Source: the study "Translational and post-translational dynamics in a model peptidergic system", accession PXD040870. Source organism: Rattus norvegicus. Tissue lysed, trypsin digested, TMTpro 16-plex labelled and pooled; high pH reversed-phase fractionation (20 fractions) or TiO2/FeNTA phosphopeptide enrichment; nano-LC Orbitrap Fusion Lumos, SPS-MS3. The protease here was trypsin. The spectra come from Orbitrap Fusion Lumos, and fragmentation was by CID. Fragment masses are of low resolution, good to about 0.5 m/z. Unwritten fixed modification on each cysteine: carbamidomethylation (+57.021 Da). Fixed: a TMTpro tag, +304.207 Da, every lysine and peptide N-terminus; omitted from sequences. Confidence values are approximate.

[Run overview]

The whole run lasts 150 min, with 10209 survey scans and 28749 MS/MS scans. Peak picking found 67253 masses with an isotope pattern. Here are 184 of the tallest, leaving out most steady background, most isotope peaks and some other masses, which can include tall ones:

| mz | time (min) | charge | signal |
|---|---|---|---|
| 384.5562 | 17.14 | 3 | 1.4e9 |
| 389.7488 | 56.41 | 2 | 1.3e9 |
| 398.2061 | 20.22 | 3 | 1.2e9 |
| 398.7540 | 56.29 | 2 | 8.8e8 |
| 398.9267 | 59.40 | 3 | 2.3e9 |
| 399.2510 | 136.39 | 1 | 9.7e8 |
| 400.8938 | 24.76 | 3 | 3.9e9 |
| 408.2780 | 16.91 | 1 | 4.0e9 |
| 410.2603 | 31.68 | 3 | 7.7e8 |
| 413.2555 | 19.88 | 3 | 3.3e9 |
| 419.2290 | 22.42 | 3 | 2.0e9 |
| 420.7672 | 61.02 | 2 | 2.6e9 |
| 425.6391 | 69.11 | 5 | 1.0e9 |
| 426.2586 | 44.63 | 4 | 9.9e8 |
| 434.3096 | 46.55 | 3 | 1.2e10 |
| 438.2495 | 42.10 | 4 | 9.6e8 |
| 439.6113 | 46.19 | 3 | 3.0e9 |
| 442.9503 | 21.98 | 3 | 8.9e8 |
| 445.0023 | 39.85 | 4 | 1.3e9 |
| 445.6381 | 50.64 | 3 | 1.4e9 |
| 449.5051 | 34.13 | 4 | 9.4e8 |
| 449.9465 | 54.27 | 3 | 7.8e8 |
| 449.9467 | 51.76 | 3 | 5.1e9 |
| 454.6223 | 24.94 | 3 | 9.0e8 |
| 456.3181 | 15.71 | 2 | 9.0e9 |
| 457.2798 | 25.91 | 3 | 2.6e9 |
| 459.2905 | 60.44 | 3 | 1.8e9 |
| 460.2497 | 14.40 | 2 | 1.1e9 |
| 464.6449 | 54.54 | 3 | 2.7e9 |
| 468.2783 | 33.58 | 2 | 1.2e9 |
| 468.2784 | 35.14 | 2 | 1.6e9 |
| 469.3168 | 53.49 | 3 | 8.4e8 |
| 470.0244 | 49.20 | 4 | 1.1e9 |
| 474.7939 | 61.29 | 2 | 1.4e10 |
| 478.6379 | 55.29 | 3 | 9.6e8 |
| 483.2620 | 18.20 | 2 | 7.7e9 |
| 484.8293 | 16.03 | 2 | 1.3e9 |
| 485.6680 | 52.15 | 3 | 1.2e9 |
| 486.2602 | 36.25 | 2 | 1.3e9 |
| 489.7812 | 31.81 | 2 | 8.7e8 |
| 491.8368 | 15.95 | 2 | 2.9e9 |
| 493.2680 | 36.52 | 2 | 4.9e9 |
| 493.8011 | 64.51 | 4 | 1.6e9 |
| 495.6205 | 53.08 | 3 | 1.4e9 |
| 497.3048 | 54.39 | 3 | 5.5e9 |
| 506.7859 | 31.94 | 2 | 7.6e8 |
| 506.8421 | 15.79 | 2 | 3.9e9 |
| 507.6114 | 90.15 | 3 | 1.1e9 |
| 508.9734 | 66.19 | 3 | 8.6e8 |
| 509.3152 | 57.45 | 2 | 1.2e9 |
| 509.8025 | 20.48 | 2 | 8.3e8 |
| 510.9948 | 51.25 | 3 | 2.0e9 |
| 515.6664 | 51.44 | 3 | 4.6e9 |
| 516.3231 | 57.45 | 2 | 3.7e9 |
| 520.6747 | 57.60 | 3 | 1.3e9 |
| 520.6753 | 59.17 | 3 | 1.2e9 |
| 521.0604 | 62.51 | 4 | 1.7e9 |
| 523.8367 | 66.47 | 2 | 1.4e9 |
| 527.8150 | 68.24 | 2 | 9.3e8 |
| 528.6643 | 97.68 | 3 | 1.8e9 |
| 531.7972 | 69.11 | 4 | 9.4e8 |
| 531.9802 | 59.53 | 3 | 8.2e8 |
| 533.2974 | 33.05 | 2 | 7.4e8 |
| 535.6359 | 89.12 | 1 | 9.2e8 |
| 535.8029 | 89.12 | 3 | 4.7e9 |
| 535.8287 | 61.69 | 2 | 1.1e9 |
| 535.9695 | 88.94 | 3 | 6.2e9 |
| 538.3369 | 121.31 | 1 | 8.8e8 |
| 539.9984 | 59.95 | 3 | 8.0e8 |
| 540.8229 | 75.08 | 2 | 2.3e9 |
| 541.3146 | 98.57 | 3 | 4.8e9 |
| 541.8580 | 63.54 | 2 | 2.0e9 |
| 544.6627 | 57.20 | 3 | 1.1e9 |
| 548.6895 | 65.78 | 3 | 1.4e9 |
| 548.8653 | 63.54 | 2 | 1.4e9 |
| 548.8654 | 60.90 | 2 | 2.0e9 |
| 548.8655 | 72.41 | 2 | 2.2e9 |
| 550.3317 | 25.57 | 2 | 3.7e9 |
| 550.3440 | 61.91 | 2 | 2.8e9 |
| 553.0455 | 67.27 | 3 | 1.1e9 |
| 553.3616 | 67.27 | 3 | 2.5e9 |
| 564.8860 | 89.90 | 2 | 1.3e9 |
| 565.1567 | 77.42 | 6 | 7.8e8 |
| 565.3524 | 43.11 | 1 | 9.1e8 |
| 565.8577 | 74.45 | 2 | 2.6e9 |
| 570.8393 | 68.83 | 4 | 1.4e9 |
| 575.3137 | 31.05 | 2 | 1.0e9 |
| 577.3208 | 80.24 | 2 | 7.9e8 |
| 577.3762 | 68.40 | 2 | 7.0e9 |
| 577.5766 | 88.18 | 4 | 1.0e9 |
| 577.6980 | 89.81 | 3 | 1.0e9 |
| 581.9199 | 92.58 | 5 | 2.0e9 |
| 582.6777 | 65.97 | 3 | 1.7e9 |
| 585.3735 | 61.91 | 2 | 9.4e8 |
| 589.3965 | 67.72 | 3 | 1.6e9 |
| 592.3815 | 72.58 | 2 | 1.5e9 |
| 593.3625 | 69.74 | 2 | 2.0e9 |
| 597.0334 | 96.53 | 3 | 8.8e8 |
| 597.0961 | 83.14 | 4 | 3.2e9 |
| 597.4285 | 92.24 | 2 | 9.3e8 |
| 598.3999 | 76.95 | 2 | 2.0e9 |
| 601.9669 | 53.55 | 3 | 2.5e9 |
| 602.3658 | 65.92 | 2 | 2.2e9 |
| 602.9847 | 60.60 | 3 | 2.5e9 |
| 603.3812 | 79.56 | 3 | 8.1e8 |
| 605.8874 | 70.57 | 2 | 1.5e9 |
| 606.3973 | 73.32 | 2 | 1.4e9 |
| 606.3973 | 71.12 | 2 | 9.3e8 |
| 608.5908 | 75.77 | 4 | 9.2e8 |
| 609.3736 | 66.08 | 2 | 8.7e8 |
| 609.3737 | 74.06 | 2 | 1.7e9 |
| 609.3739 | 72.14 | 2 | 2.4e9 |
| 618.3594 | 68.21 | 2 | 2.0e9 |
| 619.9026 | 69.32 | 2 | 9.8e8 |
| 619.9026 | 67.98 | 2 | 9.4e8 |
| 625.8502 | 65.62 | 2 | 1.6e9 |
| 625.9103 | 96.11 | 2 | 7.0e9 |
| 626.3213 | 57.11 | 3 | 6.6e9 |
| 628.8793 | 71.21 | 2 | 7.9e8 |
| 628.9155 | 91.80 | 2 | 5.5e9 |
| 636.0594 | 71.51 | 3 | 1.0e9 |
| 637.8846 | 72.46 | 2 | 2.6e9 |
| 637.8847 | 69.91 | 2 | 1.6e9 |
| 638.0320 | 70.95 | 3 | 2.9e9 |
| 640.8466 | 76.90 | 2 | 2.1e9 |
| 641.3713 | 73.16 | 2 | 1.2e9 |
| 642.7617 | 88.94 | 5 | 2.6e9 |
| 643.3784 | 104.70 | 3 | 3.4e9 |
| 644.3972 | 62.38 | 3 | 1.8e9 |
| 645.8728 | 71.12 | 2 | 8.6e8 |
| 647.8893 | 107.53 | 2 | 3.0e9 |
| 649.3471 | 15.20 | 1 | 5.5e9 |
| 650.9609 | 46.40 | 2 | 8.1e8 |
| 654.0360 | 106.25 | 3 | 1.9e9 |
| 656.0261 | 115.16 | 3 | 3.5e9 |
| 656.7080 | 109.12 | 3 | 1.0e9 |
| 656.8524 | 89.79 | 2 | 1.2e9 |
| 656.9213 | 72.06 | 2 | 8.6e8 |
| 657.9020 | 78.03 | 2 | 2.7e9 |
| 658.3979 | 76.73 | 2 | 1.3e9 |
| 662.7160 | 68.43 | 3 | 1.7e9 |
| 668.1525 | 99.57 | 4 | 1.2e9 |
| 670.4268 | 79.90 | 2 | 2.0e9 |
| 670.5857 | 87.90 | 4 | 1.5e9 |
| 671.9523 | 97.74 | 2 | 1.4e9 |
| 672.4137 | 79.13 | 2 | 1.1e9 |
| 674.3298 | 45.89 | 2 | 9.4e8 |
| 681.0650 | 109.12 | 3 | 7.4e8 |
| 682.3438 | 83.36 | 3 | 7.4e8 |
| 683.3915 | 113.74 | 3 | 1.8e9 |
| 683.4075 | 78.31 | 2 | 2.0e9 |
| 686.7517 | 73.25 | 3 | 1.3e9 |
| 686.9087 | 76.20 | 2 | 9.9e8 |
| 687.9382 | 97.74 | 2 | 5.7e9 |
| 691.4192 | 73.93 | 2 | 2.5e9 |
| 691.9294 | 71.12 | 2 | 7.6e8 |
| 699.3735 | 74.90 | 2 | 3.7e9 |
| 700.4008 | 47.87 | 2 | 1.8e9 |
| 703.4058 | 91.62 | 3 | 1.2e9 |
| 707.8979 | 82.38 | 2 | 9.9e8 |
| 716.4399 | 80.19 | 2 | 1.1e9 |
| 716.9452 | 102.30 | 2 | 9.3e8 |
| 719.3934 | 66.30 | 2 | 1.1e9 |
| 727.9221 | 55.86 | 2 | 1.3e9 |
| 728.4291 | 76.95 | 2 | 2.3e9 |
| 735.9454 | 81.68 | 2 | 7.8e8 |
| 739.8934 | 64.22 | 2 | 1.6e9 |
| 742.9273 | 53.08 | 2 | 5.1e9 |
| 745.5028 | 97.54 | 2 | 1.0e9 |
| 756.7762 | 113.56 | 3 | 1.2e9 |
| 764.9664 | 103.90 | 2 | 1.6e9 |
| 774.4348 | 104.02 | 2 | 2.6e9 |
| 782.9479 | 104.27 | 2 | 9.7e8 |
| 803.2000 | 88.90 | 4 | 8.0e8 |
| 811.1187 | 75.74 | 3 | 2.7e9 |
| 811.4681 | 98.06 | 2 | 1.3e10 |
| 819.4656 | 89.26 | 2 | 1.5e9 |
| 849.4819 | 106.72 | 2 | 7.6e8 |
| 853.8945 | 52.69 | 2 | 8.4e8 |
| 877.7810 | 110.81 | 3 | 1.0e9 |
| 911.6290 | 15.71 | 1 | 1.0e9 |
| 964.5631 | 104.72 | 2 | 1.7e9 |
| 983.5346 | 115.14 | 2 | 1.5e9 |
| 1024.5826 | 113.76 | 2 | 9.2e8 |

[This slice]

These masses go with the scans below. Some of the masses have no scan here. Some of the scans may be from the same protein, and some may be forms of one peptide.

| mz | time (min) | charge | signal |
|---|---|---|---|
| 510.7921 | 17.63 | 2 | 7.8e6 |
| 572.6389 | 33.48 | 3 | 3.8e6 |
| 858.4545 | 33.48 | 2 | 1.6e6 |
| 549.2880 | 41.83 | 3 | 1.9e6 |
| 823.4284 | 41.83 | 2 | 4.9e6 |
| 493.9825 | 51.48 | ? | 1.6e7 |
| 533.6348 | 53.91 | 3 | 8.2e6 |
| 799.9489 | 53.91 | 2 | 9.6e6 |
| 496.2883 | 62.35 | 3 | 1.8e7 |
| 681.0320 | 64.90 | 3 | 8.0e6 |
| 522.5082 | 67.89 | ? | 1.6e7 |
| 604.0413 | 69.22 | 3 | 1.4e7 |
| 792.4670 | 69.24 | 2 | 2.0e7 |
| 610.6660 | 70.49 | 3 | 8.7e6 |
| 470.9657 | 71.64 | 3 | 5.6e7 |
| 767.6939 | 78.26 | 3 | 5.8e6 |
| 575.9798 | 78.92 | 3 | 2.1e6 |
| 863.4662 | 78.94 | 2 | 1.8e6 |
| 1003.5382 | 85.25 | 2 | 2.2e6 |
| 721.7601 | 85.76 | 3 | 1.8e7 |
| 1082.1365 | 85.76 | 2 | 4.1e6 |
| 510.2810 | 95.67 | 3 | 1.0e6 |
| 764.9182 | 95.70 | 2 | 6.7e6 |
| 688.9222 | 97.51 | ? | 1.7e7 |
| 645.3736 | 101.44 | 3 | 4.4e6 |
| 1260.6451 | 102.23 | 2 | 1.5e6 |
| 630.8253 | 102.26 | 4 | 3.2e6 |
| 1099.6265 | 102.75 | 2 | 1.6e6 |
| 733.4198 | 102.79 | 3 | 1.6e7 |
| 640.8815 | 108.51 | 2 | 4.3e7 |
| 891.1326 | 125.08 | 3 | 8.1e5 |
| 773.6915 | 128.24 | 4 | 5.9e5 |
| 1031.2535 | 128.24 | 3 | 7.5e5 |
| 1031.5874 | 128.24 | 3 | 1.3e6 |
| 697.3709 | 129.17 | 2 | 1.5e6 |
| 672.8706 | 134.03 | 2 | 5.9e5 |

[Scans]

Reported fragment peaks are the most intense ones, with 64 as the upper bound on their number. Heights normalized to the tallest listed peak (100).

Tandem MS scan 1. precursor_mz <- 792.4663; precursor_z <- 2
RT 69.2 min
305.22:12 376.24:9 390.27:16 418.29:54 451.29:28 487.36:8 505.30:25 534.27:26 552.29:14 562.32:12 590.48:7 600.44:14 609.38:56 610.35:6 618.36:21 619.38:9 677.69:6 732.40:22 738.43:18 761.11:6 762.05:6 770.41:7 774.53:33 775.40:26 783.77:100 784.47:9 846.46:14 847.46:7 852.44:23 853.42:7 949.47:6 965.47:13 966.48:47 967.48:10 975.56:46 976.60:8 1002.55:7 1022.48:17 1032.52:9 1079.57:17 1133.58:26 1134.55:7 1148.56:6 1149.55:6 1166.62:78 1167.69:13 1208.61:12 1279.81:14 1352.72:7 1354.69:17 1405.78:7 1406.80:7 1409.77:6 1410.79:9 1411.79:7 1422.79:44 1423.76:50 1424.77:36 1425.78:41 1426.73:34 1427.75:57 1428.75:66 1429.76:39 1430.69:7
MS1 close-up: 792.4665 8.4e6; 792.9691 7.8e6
Assigned peaks:
- precursor-H2O^2, 783.77
- y8, 1166.62
- y3, 609.38
- b1, 418.29
- y6, 966.48
- b6, 975.56
- y1, 451.29
- b8, 1133.58
- y2-H2O, 534.27
- b2, 505.30
- y5, 852.44
- b4, 732.40
- b3, 618.36
- y4, 738.43
- y7, 1079.57
- a1, 390.27
- b5, 846.46
- b3-H2O, 600.44
- y2, 552.29
- y8 iso1, 1167.69
- y6 iso1, 967.48
- b7, 1032.52
- b3 iso1, 619.38
- b2-H2O, 487.36
- b6 iso1, 976.60
- b8 iso1, 1134.55
- b5 iso1, 847.46
- a3, 590.48
- y5 iso1, 853.42
- y8-H2O, 1148.56
- y6-NH3, 949.47
- y3 iso1, 610.35
Proposed sequence: LSINNEGTK
Posterior probability: 99%
Source protein: Volume-regulated anion channel subunit LRRC8A (Lrrc8a, Q4V8I7)

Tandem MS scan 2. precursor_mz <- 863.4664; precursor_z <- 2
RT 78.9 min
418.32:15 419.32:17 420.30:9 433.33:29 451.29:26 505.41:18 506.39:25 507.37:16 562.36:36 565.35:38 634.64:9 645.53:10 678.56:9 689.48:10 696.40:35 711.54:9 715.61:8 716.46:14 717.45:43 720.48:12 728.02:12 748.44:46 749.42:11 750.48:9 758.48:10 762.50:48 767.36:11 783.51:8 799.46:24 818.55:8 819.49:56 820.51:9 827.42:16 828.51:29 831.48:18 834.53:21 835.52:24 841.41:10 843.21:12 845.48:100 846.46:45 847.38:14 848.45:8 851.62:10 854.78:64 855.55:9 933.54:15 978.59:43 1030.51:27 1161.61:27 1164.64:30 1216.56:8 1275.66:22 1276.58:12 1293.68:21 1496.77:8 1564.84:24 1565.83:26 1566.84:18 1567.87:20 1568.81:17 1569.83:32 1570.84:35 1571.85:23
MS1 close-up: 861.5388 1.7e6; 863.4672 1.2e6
Assigned peaks:
- b4-NH3, 845.48
- precursor-H2O^2, 854.78
- b3, 748.44
- b4-NH3 iso1, 846.46
- y6, 978.59
- y2, 565.35
- b2, 562.36
- y3, 696.40
- y7, 1164.64
- b1, 433.33
- b7, 1161.61
- b6, 1030.51
- y1, 451.29
- b8, 1275.66
- y8, 1293.68
- a3, 720.48
- b8 iso1, 1276.58
- y4, 767.36
- b3 iso1, 749.42
Proposed sequence: QEWNPAMNK
Posterior probability: 98%
Source protein: Biorientation of chromosomes in cell division protein 1 (Bod1, Q6AYJ2)

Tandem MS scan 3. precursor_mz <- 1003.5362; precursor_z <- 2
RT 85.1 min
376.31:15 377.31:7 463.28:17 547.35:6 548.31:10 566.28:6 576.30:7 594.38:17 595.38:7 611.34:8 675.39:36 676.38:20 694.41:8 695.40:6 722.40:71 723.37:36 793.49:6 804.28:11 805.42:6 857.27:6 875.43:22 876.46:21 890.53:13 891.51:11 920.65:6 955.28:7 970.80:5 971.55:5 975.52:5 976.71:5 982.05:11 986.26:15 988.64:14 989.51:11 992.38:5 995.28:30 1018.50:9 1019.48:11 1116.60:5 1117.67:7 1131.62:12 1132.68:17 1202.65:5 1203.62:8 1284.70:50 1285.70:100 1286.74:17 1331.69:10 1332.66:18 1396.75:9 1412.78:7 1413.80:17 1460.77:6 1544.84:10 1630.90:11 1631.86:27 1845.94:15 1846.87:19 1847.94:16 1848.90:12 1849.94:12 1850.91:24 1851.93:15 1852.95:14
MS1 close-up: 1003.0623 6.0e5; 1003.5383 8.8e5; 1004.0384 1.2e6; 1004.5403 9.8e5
Assigned peaks:
- b4, 722.40
- y13, 1284.70
- y7, 675.39
- b4 iso1, 723.37
- y9, 875.43
- y7 iso1, 676.38
- b3, 594.38
- b2, 463.28
- b1, 376.31
- y10, 988.64
- b6, 890.53
- b8, 1131.62
- y10 iso1, 989.51
- y16, 1630.90
- b10, 1331.69
- b7, 1018.50
- a4, 694.41
- b3 iso1, 595.38
- b3-H2O, 576.30
- y14, 1412.78
- a3, 566.28
- y5, 547.35
- b9, 1202.65
- y11, 1116.60
Proposed sequence: ASMQPAQIAEGAGITTR
Posterior probability: 99%
Source protein: Nuclear mitotic apparatus protein 1 (Numa1, F1LW91)

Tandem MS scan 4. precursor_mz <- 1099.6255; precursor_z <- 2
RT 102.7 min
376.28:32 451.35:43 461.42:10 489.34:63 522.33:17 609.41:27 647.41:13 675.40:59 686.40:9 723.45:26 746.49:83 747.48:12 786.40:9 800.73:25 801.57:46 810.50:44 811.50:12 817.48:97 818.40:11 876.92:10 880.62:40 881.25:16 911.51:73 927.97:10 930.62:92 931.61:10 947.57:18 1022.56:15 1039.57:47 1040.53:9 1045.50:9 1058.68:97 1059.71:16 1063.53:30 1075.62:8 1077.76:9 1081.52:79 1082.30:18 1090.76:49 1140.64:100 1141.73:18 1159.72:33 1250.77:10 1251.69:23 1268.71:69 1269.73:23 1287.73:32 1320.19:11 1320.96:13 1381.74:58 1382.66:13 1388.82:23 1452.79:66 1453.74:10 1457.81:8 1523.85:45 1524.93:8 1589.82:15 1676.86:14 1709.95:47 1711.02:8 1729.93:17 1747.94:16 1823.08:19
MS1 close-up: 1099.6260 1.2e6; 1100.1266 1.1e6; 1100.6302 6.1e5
Assigned peaks:
- y8, 1140.64
- b5, 817.48
- b7, 1058.68
- b6, 930.62
- b4, 746.49
- y6, 911.51
- y9, 1268.71
- y11, 1452.79
- b2, 489.34
- b3, 675.40
- y10, 1381.74
- precursor-H2O^2, 1090.76
- y7, 1039.57
- y13, 1709.95
- y12, 1523.85
- y5, 810.50
- y1, 451.35
- b8, 1159.72
- b9, 1287.73
- b1, 376.28
- y3, 609.41
- y4, 723.45
- b10, 1388.82
- y9-NH3, 1251.69
- y14, 1823.08
- b14-H2O, 1729.93
- y2, 522.33
- b7 iso1, 1059.71
- b14, 1747.94
- b12, 1589.82
- y7-NH3, 1022.56
- b13, 1676.86
- y10 iso1, 1382.66
- a3, 647.41
- b4 iso1, 747.48
- y5 iso1, 811.50
- b5 iso1, 818.40
- b6 iso1, 931.61
- y9-H2O, 1250.77
- a2, 461.42
- y11 iso1, 1453.74
- y7 iso1, 1040.53
- y13 iso1, 1711.02
- b11-H2O, 1457.81
- y12 iso1, 1524.93
Proposed sequence: AIWAALQTQTSNSAK
Posterior probability: 99%
Source protein: UDP-glucose:glycoprotein glucosyltransferase 1 (Uggt1, Q9JLA3)

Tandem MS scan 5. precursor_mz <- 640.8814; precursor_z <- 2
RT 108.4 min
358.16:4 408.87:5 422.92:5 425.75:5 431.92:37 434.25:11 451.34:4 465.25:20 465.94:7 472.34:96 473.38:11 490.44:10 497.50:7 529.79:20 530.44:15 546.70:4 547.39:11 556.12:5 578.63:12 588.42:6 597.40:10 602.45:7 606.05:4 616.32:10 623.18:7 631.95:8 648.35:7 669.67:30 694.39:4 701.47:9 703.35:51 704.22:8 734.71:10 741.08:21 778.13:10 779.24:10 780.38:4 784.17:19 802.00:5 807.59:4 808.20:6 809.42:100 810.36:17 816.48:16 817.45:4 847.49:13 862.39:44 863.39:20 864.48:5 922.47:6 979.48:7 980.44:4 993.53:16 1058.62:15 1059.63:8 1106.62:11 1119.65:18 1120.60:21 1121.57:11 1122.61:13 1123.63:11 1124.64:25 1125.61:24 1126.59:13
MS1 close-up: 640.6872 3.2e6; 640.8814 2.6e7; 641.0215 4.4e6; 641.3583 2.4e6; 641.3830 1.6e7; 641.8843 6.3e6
Assigned peaks:
- b4, 809.42
- y4, 472.34
- b4 iso1, 810.36
- b6, 993.53
- y7, 847.49
- y4 iso1, 473.38
- b1, 434.25
- b2, 547.39
- b7, 1106.62
- precursor-H2O^2, 631.95
- b5, 922.47
- b3, 694.39
Proposed sequence: ELFDLALR
Posterior probability: 99%
Source protein: Cytoplasmic FMR1-interacting protein (Cyfip2, D3ZX82)

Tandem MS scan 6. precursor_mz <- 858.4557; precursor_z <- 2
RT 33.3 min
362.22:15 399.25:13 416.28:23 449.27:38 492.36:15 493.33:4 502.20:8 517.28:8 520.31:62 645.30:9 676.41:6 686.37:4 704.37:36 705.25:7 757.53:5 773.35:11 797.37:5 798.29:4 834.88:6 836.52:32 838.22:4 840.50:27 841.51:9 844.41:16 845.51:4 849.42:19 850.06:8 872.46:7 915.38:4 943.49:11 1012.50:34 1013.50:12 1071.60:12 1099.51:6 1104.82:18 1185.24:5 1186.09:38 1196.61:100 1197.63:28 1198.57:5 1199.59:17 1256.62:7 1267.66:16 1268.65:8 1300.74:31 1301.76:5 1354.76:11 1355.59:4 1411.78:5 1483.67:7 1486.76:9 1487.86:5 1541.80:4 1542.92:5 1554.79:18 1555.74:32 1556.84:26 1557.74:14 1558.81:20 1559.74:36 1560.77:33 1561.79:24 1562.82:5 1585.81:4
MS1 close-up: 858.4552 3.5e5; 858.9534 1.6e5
Assigned peaks:
- y12, 1196.61
- b3, 520.31
- b2, 449.27
- b5, 704.37
- y10, 1012.50
- b11, 1300.74
- y12 iso1, 1197.63
- y4, 416.28
- precursor-H2O^2, 849.42
- b10, 1199.59
- y13, 1267.66
- y8, 844.41
- b1, 362.22
- a3, 492.36
- y4-NH3, 399.25
- b9, 1071.60
- y10 iso1, 1013.50
- y14, 1354.76
- y7, 773.35
- b8, 943.49
- y6, 645.30
- y13 iso1, 1268.65
- y5, 517.28
- b3-H2O, 502.20
- b7, 872.46
- b5 iso1, 705.25
- a5, 676.41
- y11, 1099.51
- b11 iso1, 1301.76
- y8 iso1, 845.51
- b14, 1541.80
- b5-H2O, 686.37
- y9, 915.38
- y14 iso1, 1355.59
Proposed sequence: GSAPSPAAQQTPGSR
Posterior probability: 99%
Source protein: Two pore calcium channel protein 1 (Tpcn1, Q9WTN5)

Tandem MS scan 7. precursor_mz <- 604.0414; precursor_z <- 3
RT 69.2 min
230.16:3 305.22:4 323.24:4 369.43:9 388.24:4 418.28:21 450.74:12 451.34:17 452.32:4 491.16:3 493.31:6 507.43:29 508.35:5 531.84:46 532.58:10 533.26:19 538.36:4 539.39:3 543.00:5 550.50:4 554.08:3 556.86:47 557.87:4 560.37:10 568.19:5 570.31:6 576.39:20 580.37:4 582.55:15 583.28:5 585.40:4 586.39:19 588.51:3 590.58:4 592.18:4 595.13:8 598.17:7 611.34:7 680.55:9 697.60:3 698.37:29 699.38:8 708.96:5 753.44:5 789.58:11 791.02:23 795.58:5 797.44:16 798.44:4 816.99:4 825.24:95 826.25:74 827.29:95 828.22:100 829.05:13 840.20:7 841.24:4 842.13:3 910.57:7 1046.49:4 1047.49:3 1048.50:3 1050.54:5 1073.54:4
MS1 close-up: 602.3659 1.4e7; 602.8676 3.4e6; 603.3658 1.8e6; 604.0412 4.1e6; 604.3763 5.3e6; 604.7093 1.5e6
Assigned peaks:
- b4^2, 556.86
- b3^2, 507.43
- y3, 698.37
- y1, 451.34
- y4, 797.44
- b2^2, 450.74
- b1^2, 369.43
- b6^2, 680.55
- y3 iso1, 699.38
- y5, 910.57
- y2, 611.34
- y4 iso1, 798.44
- y6, 1073.54
- y1 iso1, 452.32
Proposed sequence: KYLVSCK
Posterior probability: 99%
Source protein: Acyl-coenzyme A thioesterase 11 (Acot11, F1LX28)

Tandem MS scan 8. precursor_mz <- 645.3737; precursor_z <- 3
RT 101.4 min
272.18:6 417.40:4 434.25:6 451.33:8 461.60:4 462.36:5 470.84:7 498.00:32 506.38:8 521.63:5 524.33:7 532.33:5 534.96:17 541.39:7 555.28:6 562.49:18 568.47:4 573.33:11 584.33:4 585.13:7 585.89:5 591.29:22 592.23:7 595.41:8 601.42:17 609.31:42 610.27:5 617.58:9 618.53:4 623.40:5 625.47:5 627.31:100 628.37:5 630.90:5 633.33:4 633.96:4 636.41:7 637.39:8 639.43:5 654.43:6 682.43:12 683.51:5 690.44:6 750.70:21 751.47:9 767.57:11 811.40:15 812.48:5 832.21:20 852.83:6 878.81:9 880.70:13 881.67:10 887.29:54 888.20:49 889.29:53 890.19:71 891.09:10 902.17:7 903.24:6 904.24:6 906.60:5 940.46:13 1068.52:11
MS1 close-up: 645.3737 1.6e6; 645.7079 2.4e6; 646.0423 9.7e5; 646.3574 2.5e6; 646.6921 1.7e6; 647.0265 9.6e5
Assigned peaks:
- y11^2, 627.31
- y9^2, 498.00
- b12^2, 832.21
- y10^2, 562.49
- b7^2, 534.96
- b4, 811.40
- b13^2, 880.70
- b5, 940.46
- b3, 682.43
- b7, 1068.52
- y6, 767.57
- b6^2, 506.38
- y5-NH3, 637.39
- y4-NH3, 524.33
- y4, 541.39
- y5-H2O, 636.41
- y2, 272.18
- b1, 434.25
- y8-NH3, 906.60
- y8^2, 462.36
- b4 iso1, 812.48
- b3 iso1, 683.51
- b8^2, 584.33
Proposed sequence: ETFEEAGVLLLRPR
Posterior probability: 99%
Source protein: Acyl-coenzyme A diphosphatase NUDT19 (Nudt19, Q6AYD9)

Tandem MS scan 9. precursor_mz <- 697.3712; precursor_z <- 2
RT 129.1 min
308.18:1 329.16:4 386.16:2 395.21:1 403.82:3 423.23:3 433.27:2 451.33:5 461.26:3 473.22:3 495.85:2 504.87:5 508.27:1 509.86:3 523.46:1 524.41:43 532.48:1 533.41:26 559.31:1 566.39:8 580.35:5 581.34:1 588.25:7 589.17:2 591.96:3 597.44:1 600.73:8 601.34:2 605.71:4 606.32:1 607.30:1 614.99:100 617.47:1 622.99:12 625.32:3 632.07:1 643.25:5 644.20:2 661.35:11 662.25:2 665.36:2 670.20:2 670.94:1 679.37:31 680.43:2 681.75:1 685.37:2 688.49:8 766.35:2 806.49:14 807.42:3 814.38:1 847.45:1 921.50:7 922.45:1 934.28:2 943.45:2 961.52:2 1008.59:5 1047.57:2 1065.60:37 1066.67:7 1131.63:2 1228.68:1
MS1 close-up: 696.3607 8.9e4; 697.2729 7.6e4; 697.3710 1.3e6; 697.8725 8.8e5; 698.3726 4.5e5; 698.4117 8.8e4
Assigned peaks:
- b7, 1065.60
- b4, 806.49
- precursor-H2O^2, 688.49
- b5, 921.50
- y5, 588.25
- b7 iso1, 1066.67
- b2, 580.35
- b6, 1008.59
- y2, 329.16
- b4 iso1, 807.42
- y4, 473.22
- b1, 433.27
- a3, 665.36
- y5 iso1, 589.17
- b2 iso1, 581.34
- b5 iso1, 922.45
- b8, 1228.68
Proposed sequence: QFLLDSGYF
Posterior probability: 99%
Source protein: Mitochondrial 2-oxoglutarate/malate carrier protein (Slc25a11, A6HG73)

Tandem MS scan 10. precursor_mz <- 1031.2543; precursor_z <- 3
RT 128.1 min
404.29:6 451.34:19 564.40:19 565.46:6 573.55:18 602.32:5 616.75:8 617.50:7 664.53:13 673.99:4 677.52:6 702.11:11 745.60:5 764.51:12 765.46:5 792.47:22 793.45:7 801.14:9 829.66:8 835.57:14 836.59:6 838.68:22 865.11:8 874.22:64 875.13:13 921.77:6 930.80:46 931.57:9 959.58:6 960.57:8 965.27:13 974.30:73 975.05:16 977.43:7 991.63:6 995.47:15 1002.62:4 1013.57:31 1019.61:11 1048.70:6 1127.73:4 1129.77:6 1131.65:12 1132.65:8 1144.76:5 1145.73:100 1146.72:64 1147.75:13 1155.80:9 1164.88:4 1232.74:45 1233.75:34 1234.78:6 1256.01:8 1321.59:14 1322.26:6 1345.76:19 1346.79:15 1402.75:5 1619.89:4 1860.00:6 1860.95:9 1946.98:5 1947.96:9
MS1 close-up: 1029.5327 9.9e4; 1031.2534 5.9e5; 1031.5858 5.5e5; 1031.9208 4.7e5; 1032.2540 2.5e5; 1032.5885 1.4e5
Assigned peaks:
- y9, 1145.73
- b17^2, 974.30
- y9 iso1, 1146.72
- y16^2 or b15^2, 874.22
- y17^2 or b16^2, 930.80
- y10, 1232.74
- y10 iso1, 1233.75
- b18-H2O^2, 1013.57
- b14^2, 838.68
- b5, 792.47
- y2, 564.40
- b10 or y11, 1345.76
- y1, 451.34
- y9^2, 573.55
- y5, 835.57
- b25^2, 1321.59
- b17-H2O^2, 965.27
- y4, 764.51
- b8, 1131.65
- b11^2, 702.11
- b13-H2O^2, 801.14
- b22-H2O^2, 1155.80
- y10^2 or b9^2, 616.75
- b8 iso1, 1132.65
- b14-H2O^2, 829.66
- b5 iso1, 793.45
- y3, 677.52
- b1, 404.29
- y2 iso1, 565.46
- y8, 1048.70
- y7, 991.63
- y4 iso1, 765.46
- b17, 1946.98
- b11, 1402.75
- b22^2, 1164.88
- b7, 1002.62
- y9-H2O, 1127.73
Proposed sequence: VTASEPLETLGSEGALSPGGVASLLK
Posterior probability: 99%
Source protein: a variant or close relative of Complement C4 (C4, P08649)

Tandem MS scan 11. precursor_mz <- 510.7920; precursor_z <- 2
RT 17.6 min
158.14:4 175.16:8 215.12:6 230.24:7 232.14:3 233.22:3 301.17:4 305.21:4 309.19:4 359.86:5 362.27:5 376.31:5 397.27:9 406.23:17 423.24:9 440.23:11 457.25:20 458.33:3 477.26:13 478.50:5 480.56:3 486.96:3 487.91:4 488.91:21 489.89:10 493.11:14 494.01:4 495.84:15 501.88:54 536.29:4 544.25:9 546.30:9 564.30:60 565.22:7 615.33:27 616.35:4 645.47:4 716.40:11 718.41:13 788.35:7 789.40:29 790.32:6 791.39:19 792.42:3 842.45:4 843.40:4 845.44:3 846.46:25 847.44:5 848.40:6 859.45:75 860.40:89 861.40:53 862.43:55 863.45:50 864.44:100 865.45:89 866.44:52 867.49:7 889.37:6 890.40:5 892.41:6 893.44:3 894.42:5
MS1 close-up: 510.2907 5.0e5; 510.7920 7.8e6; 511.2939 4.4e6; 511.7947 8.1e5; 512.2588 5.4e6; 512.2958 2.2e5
Assigned peaks:
- b3, 564.30
- precursor-H2O^2, 501.88
- b6, 789.40
- y7, 615.33
- b7, 846.46
- y5, 457.25
- b1, 406.23
- b2, 477.26
- b5, 718.41
- y5-NH3, 440.23
- y6, 544.25
- b3-H2O, 546.30
- y1, 175.16
- b3 iso1, 565.22
- b6 iso1, 790.32
- y2-NH3, 215.12
- b7 iso1, 847.44
- a3, 536.29
- y1-NH3, 158.14
- y7 iso1, 616.35
- y2, 232.14
- y5 iso1, 458.33
Proposed sequence: TASPGAGR
Posterior probability: 99%
Source protein: Mitochondrial 2-oxoglutarate/malate carrier protein (Slc25a11, A6HG73)

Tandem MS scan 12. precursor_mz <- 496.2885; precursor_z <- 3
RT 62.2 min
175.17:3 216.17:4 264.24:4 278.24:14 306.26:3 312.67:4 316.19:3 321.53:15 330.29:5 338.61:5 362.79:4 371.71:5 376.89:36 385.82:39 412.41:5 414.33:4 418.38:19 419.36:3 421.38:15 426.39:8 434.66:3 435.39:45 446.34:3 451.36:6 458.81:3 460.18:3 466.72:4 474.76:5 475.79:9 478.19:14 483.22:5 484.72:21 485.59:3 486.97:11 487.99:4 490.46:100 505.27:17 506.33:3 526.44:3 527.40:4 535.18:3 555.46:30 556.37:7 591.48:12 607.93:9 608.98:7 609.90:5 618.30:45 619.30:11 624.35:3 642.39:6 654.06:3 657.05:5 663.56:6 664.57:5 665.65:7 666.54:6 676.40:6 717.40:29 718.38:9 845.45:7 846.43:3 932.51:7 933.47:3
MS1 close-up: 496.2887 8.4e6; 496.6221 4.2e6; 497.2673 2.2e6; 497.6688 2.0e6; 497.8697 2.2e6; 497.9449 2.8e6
Assigned peaks:
- precursor-H2O^3, 490.46
- b5^2, 435.39
- y5, 618.30
- b4^2, 385.82
- b4-H2O^2, 376.89
- b2, 555.46
- y6, 717.40
- b1, 418.38
- y4, 505.27
- b2^2, 278.24
- b8^2, 591.48
- y5 iso1, 619.30
- y6 iso1, 718.38
- b5-H2O^2, 426.39
- y8, 932.51
- y7, 845.45
- b2 iso1, 556.37
- b3, 642.39
- b9^2, 657.05
- y8^2, 466.72
- a2, 527.40
- y2, 306.26
- b1 iso1, 419.36
- y4 iso1, 506.33
- y1, 175.17
- y8 iso1, 933.47
- y7 iso1, 846.43
- b3-H2O, 624.35
Proposed sequence: LHSQVLQAMR
Posterior probability: 99%
Source protein: NADH dehydrogenase [ubiquinone] 1 alpha subcomplex assembly factor 3 (Ndufaf3, O08776)

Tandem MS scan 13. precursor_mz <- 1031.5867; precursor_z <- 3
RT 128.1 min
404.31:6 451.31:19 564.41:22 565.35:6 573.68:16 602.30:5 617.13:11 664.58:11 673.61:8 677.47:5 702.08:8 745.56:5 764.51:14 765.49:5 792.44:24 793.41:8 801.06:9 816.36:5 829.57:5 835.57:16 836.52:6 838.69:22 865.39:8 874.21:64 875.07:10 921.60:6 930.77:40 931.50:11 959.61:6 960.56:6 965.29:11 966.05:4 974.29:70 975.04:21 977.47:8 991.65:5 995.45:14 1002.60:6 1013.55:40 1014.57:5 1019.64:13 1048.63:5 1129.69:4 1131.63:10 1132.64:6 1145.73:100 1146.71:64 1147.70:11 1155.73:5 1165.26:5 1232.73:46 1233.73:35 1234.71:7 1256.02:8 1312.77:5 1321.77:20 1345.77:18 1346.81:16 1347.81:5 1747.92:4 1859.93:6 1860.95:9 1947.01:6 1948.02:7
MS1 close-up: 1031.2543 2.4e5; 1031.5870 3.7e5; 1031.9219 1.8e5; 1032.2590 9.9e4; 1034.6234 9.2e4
Assigned peaks:
- y9, 1145.73
- b17^2, 974.29
- y9 iso1, 1146.71
- y16^2 or b15^2, 874.21
- y10, 1232.73
- y17^2 or b16^2, 930.77
- b18-H2O^2, 1013.55
- y10 iso1, 1233.73
- b5, 792.44
- b14^2, 838.69
- y2, 564.41
- y1, 451.31
- b10 or y11, 1345.77
- y9^2, 573.68
- y5, 835.57
- y4, 764.51
- b17-H2O^2, 965.29
- y10^2 or b9^2, 617.13
- b8, 1131.63
- b13-H2O^2, 801.06
- b11^2, 702.08
- y11^2 or b10^2, 673.61
- b5 iso1, 793.41
- b17 iso1, 1948.02
- b17, 1947.01
- b7, 1002.60
- b8 iso1, 1132.64
- b1, 404.31
- y2 iso1, 565.35
- y3, 677.47
- y8, 1048.63
- b22-H2O^2, 1155.73
- y4 iso1, 765.49
- b14-H2O^2, 829.57
- y7, 991.65
Proposed sequence: VTASEPLETLGSEGALSPGGVASLLK at M+1
Posterior probability: 99%
Source protein: a variant or close relative of Complement C4 (C4, P08649)

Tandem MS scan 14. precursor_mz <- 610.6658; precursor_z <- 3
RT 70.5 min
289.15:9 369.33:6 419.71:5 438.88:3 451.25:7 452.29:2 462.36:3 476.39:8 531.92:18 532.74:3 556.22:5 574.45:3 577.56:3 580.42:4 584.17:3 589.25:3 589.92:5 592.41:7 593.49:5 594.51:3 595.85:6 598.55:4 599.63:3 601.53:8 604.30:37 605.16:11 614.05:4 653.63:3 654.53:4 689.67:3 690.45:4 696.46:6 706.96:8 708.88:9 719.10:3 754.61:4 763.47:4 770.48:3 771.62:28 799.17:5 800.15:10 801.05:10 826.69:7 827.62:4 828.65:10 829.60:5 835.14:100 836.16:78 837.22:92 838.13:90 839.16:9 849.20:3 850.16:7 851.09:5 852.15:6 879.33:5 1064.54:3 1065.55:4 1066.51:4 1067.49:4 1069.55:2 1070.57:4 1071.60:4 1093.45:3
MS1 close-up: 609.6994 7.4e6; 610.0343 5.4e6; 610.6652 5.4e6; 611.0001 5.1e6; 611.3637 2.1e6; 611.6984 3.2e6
Assigned peaks:
- y5, 604.30
- b7^2, 771.62
- y5 iso1, 605.16
- b9^2, 828.65
- b8^2, 800.15
- y3, 289.15
- b6^2, 706.96
- b3^2, 476.39
- y7, 879.33
- y9, 1093.45
Proposed sequence: KTICDWEGGR
Posterior probability: 99%
Source protein: Cytoplasmic FMR1-interacting protein (Cyfip2, D3ZX82)

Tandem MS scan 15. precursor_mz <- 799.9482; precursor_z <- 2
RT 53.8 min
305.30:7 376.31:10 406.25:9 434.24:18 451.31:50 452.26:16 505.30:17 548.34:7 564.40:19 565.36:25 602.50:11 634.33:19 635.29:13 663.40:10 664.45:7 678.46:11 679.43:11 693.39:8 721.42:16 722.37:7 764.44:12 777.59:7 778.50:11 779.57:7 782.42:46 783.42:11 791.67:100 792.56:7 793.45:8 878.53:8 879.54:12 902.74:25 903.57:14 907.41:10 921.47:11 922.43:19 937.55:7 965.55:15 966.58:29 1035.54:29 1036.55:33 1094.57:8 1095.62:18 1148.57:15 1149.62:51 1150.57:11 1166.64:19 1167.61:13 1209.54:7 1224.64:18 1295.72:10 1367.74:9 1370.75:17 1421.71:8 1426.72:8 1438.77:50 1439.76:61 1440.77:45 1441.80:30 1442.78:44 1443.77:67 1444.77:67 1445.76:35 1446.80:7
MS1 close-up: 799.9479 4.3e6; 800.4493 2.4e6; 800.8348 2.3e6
Assigned peaks:
- y1, 451.31
- b7, 1035.54
- b3, 634.33
- y2, 564.40
- y1-NH3, 434.24
- b2, 505.30
- b4, 721.42
- y1 iso1, 452.26
- b8, 1148.57
- y6, 965.55
- b5, 778.50
- b1, 376.31
- y5, 878.53
- y7, 1094.57
- y3, 693.39
- b5 iso1, 779.57
- b4 iso1, 722.37
Proposed sequence: AEESGQELK
Posterior probability: 99%
Source protein: Nuclear mitotic apparatus protein 1 (Numa1, F1LW91)

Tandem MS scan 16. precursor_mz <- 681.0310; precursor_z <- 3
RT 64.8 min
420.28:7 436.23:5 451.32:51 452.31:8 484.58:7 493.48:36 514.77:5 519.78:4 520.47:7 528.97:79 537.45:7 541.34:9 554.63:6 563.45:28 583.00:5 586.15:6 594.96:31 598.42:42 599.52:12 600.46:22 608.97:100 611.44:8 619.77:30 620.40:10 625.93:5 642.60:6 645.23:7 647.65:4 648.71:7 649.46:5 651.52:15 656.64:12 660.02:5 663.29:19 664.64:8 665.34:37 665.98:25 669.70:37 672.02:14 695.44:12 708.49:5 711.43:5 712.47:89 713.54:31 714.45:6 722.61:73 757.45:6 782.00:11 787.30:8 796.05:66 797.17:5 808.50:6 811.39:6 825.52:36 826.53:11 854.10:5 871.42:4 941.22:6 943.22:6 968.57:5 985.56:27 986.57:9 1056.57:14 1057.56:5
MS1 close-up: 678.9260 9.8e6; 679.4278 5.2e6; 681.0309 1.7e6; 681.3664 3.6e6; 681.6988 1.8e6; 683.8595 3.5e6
Assigned peaks:
- b8^2, 608.97
- y3, 712.47
- y6^2 or b7^2, 528.97
- b10^2, 722.61
- b11^2, 796.05
- y1, 451.32
- y2, 598.42
- b9^2, 665.34
- y4, 825.52
- b6^2 or y5^2, 493.48
- y3 iso1, 713.54
- y5 or b6, 985.56
- a3 or b8-NH3^2, 600.46
- y6 or b7, 1056.57
- y3-NH3, 695.44
- y2 iso1, 599.52
- y4 iso1, 826.53
- b2, 541.34
- y1 iso1, 452.31
- y4-NH3, 808.50
- b4, 757.45
- b5^2, 436.23
- b5, 871.42
Proposed sequence: VHSENNACINFK
Posterior probability: 99%
Source protein: Cyclin-dependent kinase 14 (Cdk14, A0A8I6A7V5)

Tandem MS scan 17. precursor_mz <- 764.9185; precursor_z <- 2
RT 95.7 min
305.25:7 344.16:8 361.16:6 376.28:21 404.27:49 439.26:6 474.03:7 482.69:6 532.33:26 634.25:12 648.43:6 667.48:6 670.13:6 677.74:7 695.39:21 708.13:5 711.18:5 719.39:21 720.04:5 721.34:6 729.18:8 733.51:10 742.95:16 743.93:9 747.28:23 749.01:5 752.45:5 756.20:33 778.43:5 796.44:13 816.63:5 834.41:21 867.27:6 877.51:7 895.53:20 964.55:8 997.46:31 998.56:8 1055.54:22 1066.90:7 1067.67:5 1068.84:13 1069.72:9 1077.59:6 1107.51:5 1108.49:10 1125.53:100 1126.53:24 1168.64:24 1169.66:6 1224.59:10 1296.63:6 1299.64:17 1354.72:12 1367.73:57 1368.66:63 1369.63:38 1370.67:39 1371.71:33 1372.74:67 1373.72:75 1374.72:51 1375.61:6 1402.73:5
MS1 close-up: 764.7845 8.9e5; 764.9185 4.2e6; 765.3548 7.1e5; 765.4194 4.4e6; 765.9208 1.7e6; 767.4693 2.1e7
Assigned peaks:
- y8, 1125.53
- b1, 404.27
- precursor-H2O^2, 756.20
- y7, 997.46
- b2, 532.33
- b7, 1168.64
- y8 iso1, 1126.53
- b6, 1055.54
- b3, 695.39
- a1, 376.28
- y6, 834.41
- b5, 895.53
- b4, 796.44
- y4, 634.25
- b8, 1354.72
- y5, 733.51
- y8-NH3, 1108.49
- y2-NH3, 344.16
- y7 iso1, 998.56
- b5-H2O, 877.51
- a3, 667.48
- y2, 361.16
- b7 iso1, 1169.66
- b4-H2O, 778.43
- y8-H2O, 1107.51
Proposed sequence: VQYTVCIWR
Posterior probability: 99%
Source protein: Complement C4 (C4, P08649)

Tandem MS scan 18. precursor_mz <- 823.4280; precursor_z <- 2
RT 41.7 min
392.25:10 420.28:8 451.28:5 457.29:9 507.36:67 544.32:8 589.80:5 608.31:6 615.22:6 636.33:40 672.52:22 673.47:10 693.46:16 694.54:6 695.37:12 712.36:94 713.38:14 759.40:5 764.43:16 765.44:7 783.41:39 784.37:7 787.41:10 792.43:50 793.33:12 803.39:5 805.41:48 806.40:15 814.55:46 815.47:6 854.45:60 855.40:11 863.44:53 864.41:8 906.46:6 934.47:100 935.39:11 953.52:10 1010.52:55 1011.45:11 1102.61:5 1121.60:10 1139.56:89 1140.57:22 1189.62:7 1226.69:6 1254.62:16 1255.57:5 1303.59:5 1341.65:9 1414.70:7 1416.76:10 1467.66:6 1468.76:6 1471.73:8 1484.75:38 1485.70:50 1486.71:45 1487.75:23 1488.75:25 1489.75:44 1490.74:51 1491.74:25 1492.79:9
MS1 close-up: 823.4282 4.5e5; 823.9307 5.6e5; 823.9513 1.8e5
Assigned peaks:
- b7, 934.47
- y8, 712.36
- y13, 1139.56
- b2, 507.36
- y10, 854.45
- y12, 1010.52
- b6, 863.44
- b5, 792.43
- precursor-H2O^2, 814.55
- b3, 636.33
- y9, 783.41
- y13 iso1, 1140.57
- a5, 764.43
- y14, 1254.62
- b4, 693.46
- y8 iso1, 713.38
- b5 iso1, 793.33
- y8-NH3, 695.37
- y10 iso1, 855.40
- y12 iso1, 1011.45
- b7 iso1, 935.39
- b1, 392.25
- y13-H2O, 1121.60
- y11, 953.52
- y5, 457.29
- b14, 1471.73
- b6 iso1, 864.41
- y6, 544.32
- b10, 1189.62
- y9 iso1, 784.37
- y7, 615.22
- b4 iso1, 694.54
- a3, 608.31
- a7, 906.46
- b12, 1303.59
- y14 iso1, 1255.57
- b9, 1102.61
Proposed sequence: SDEGVAAPASGGPAR
Posterior probability: 99%
Source protein: Bridge-like lipid transfer protein family member 3A (Bltp3a, A0A8I5ZTR4)

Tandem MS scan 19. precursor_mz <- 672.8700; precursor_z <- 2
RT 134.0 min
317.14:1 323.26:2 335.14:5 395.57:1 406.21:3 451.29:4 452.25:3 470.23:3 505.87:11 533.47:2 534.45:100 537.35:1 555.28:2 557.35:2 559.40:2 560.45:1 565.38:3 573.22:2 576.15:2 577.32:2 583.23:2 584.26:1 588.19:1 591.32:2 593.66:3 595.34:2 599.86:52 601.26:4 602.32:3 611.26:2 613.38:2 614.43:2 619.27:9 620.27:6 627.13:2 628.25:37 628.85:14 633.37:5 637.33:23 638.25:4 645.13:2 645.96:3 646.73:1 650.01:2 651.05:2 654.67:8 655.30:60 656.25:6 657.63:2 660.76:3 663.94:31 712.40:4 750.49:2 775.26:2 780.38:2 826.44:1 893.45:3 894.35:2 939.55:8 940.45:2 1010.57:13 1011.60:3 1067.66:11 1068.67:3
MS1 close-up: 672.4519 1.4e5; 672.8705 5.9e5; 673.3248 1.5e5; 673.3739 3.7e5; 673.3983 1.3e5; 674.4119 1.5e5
Assigned peaks:
- precursor-H2O^2, 663.94
- b7, 1010.57
- b8, 1067.66
- b6, 939.55
- y4, 335.14
- y8, 633.37
- b3, 712.40
- b1, 452.25
- y5, 406.21
- b2, 565.38
- b7 iso1, 1011.60
- b8 iso1, 1068.67
- y10, 893.45
- y9, 780.38
- b6 iso1, 940.45
Proposed sequence: FLFGGLAGMGA
Posterior probability: 90%
Source protein: Mitochondrial 2-oxoglutarate/malate carrier protein (Slc25a11, A6HG73)

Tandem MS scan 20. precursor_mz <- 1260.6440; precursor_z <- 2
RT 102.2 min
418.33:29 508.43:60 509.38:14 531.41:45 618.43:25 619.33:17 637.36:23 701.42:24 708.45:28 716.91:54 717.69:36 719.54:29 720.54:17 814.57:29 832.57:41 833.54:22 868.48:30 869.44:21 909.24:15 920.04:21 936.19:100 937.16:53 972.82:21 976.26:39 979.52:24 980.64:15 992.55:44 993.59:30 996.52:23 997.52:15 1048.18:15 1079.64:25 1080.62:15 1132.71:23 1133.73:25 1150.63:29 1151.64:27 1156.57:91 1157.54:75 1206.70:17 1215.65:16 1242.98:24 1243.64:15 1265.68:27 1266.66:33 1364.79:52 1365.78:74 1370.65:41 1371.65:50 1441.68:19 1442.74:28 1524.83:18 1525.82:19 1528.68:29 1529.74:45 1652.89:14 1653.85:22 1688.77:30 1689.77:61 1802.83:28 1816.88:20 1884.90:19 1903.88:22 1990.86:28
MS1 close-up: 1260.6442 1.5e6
Assigned peaks:
- y7, 1156.57
- y7 iso1, 1157.54
- y2, 508.43
- b10, 1364.79
- b2, 531.41
- b6, 992.55
- y9, 1370.65
- b5, 832.57
- b6 iso1, 993.59
- y5, 868.48
- y12, 1688.77
- y11, 1528.68
- b4, 719.54
- b8, 1150.63
- b1, 418.33
- b5-H2O, 814.57
- y4, 708.45
- b9, 1265.68
- b3, 618.43
- b7, 1079.64
- y6-NH3, 979.52
- b4-H2O, 701.42
- y3, 637.36
- b8-H2O, 1132.71
- y6, 996.52
- b5 iso1, 833.54
- y5 iso1, 869.44
- b11 iso1, 1525.82
- y10, 1441.68
- y14-H2O, 1884.90
- b11, 1524.83
- b4 iso1, 720.54
- b7 iso1, 1080.62
- y6-NH3 iso1, 980.64
- y6 iso1, 997.52
- y2 iso1, 509.38
- b12, 1652.89
Proposed sequence: LLSTLCSADVCQCAEGK
Posterior probability: 99%
Source protein: Complement C4 (C4, P08649)

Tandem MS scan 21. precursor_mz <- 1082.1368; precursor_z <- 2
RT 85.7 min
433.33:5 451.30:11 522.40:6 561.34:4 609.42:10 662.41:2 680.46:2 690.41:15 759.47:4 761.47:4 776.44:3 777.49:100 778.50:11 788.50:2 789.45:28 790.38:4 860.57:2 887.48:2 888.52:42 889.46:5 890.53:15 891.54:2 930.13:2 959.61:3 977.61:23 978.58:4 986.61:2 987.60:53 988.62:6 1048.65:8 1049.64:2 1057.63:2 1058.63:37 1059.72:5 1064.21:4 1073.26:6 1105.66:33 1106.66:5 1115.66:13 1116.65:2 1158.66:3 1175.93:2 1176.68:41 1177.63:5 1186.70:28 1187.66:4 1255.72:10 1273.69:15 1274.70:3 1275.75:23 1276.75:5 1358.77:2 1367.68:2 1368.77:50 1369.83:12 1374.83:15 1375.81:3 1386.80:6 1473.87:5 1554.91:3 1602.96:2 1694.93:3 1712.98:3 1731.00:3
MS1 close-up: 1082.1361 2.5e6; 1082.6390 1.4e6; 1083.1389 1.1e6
Assigned peaks:
- y5, 777.49
- b6, 987.60
- b11-H2O, 1368.77
- b5, 888.52
- y10, 1176.68
- b7, 1058.63
- y9, 1105.66
- b9, 1186.70
- b4, 789.45
- y11, 1275.75
- y7, 977.61
- b3, 690.41
- y6, 890.53
- b10, 1273.69
- y12, 1374.83
- b8, 1115.66
- b11-H2O iso1, 1369.83
- y5 iso1, 778.50
- y1, 451.30
- y3, 609.42
- b10-H2O, 1255.72
- y8, 1048.65
- b11, 1386.80
- b6 iso1, 988.62
- precursor-H2O^2, 1073.26
- y2, 522.40
- y13, 1473.87
- b7 iso1, 1059.72
- y10 iso1, 1177.63
- b5 iso1, 889.46
- y9 iso1, 1106.66
- y11 iso1, 1276.75
- y5-H2O, 759.47
- y7 iso1, 978.58
- b4 iso1, 790.38
- b2, 561.34
- b9 iso1, 1187.66
- a4, 761.47
- b13, 1554.91
- b10 iso1, 1274.70
- y15, 1731.00
- b15-H2O, 1694.93
- y12 iso1, 1375.81
- a11, 1358.77
- a5, 860.57
- y6 iso1, 891.54
- y4, 680.46
- y14, 1602.96
- b8 iso1, 1116.65
- y8 iso1, 1049.64
Proposed sequence: QQEVVVAGASLPASAK
Posterior probability: 99%
Source protein: Golgi resident protein GCP60 (Acbd3, A6JGH4)

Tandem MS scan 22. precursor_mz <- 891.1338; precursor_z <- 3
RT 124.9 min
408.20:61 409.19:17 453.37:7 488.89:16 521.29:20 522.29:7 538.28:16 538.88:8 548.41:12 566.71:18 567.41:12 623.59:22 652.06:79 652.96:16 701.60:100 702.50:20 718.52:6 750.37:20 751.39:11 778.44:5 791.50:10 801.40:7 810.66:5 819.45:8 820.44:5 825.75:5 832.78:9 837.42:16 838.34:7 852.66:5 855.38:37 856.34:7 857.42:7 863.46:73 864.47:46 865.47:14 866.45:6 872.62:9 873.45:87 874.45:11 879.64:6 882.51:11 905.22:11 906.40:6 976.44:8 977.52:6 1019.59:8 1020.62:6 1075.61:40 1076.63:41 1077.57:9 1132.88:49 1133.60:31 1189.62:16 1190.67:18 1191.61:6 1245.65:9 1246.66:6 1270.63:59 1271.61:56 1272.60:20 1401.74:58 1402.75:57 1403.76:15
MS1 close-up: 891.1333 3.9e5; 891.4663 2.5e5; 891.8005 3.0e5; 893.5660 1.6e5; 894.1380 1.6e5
Assigned peaks:
- b12^2, 701.60
- b11^2, 652.06
- y3, 408.20
- y11, 1270.63
- b12, 1401.74
- b12 iso1, 1402.75
- y11 iso1, 1271.61
- b20^2, 1132.88
- y9, 1076.63
- b8, 1075.61
- b10^2, 623.59
- b13^2, 750.37
- y4, 521.29
- y3 iso1, 409.19
- b7^2, 488.89
- b8^2, 538.28
- b10, 1245.65
- y9 iso1, 1077.57
- b18^2, 1019.59
- b7, 976.44
- y4 iso1, 522.29
- b10 iso1, 1246.66
Proposed sequence: AEEEAAAVGLGVPPQQDAILPEY
Posterior probability: 90%
Source protein: Calcium/calmodulin-dependent protein kinase type IV (Camk4, P13234)

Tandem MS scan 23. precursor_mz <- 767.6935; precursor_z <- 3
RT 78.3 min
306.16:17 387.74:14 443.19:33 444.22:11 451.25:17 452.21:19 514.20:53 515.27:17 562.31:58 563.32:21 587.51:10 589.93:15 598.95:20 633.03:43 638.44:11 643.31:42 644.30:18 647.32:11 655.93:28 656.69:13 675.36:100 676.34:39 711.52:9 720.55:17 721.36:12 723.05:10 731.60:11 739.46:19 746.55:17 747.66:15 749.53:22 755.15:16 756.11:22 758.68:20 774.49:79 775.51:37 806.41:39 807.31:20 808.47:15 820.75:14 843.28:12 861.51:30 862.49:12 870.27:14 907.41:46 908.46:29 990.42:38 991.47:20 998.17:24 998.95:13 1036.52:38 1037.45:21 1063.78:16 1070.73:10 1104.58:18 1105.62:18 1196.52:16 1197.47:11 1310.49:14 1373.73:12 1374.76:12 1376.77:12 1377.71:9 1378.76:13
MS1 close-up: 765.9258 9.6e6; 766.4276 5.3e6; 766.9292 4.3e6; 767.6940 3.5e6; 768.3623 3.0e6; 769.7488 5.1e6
Assigned peaks:
- b4, 675.36
- b5, 774.49
- b3, 562.31
- y4, 514.20
- y7, 907.41
- b9^2, 633.03
- y5, 643.31
- y6, 806.41
- b4 iso1, 676.34
- y8, 1036.52
- b7, 990.42
- b5 iso1, 775.51
- y3, 443.19
- b6, 861.51
- y7 iso1, 908.46
- y10^2, 655.93
- b15^2, 998.17
- y8 iso1, 1037.45
- b3 iso1, 563.32
- y6 iso1, 807.31
- y9^2, 598.95
- b7 iso1, 991.47
- y5 iso1, 644.30
- b8, 1104.58
- y4 iso1, 515.27
- y11^2, 720.55
- y2, 306.16
- b16^2, 1063.78
- y9, 1196.52
- y9-H2O^2, 589.93
- y10, 1310.49
- b6 iso1, 862.49
- y3 iso1, 444.22
- y9 iso1, 1197.47
Proposed sequence: AADLVSENCETYEAHMR at M+1
Posterior probability: 99%
Source protein: Selenocysteine lyase (Scly, Q68FT9)

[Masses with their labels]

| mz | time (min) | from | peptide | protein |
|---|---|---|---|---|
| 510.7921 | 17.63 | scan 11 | TASPGAGR | Slc25a11 |
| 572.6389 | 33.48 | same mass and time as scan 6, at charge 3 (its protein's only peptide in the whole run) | GSAPSPAAQQTPGSR | Tpcn1 (rests on one peptide) |
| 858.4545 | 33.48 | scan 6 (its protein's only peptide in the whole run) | GSAPSPAAQQTPGSR | Tpcn1 (rests on one peptide) |
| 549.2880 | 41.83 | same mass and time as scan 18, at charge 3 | SDEGVAAPASGGPAR | Bltp3a |
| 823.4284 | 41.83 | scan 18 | SDEGVAAPASGGPAR | Bltp3a |
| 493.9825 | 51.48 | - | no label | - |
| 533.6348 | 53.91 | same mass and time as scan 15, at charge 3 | AEESGQELK | Numa1 |
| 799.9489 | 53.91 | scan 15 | AEESGQELK | Numa1 |
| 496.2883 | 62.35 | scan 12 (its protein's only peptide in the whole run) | LHSQVLQAMR | Ndufaf3 (rests on one peptide) |
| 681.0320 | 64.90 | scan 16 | VHSENNACINFK | Cdk14 |
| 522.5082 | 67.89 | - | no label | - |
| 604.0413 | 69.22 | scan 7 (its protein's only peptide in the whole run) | KYLVSCK | Acot11 (rests on one peptide) |
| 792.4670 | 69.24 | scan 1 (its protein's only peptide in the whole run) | LSINNEGTK | Lrrc8a (rests on one peptide) |
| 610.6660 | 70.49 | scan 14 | KTICDWEGGR | Cyfip2 |
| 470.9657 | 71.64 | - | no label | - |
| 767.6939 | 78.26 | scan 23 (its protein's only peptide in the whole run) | AADLVSENCETYEAHMR at M+1 | Scly (rests on one peptide) |
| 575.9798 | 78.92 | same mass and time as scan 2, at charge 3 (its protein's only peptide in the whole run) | QEWNPAMNK | Bod1 (rests on one peptide) |
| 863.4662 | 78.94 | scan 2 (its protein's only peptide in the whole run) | QEWNPAMNK | Bod1 (rests on one peptide) |
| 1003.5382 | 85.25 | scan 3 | ASMQPAQIAEGAGITTR | Numa1 |
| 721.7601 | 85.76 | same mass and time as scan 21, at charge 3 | QQEVVVAGASLPASAK | Acbd3 |
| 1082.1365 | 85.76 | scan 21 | QQEVVVAGASLPASAK | Acbd3 |
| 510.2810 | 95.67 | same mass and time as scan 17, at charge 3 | VQYTVCIWR | C4 |
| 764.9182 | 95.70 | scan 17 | VQYTVCIWR | C4 |
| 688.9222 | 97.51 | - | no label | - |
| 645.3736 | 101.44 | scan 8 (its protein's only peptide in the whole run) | ETFEEAGVLLLRPR | Nudt19 (rests on one peptide) |
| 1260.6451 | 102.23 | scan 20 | LLSTLCSADVCQCAEGK | C4 |
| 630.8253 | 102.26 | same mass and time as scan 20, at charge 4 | LLSTLCSADVCQCAEGK | C4 |
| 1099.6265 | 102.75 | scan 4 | AIWAALQTQTSNSAK | Uggt1 |
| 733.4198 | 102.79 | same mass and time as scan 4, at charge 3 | AIWAALQTQTSNSAK | Uggt1 |
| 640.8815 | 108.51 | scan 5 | ELFDLALR | Cyfip2 |
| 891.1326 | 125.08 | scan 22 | AEEEAAAVGLGVPPQQDAILPEY | Camk4 |
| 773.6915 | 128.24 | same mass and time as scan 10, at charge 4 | VTASEPLETLGSEGALSPGGVASLLK | a variant or close relative of C4 |
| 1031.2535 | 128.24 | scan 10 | VTASEPLETLGSEGALSPGGVASLLK | a variant or close relative of C4 |
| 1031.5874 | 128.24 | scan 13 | VTASEPLETLGSEGALSPGGVASLLK at M+1 | a variant or close relative of C4 |
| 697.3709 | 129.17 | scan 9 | QFLLDSGYF | Slc25a11 |
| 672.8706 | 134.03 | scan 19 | FLFGGLAGMGA | Slc25a11 |

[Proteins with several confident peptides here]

- Scans 3 and 15: 2 peptides of Nuclear mitotic apparatus protein 1 (Numa1, F1LW91). These scans cover residues 1316-1324 and 1962-1978 of its 2106 residues.
- Scans 5 and 14: 2 peptides of Cytoplasmic FMR1-interacting protein (Cyfip2, D3ZX82). These scans cover residues 412-419 and 539-548 of its 1277 residues.
- Scans 9, 11 and 19: 3 peptides of Mitochondrial 2-oxoglutarate/malate carrier protein (Slc25a11, A6HG73). These scans cover residues 4-11, 25-35 and 207-215 of its 314 residues.
- Scans 10, 13, 17 and 20: 3 peptides of Complement C4 (C4, P08649) or of its close relatives.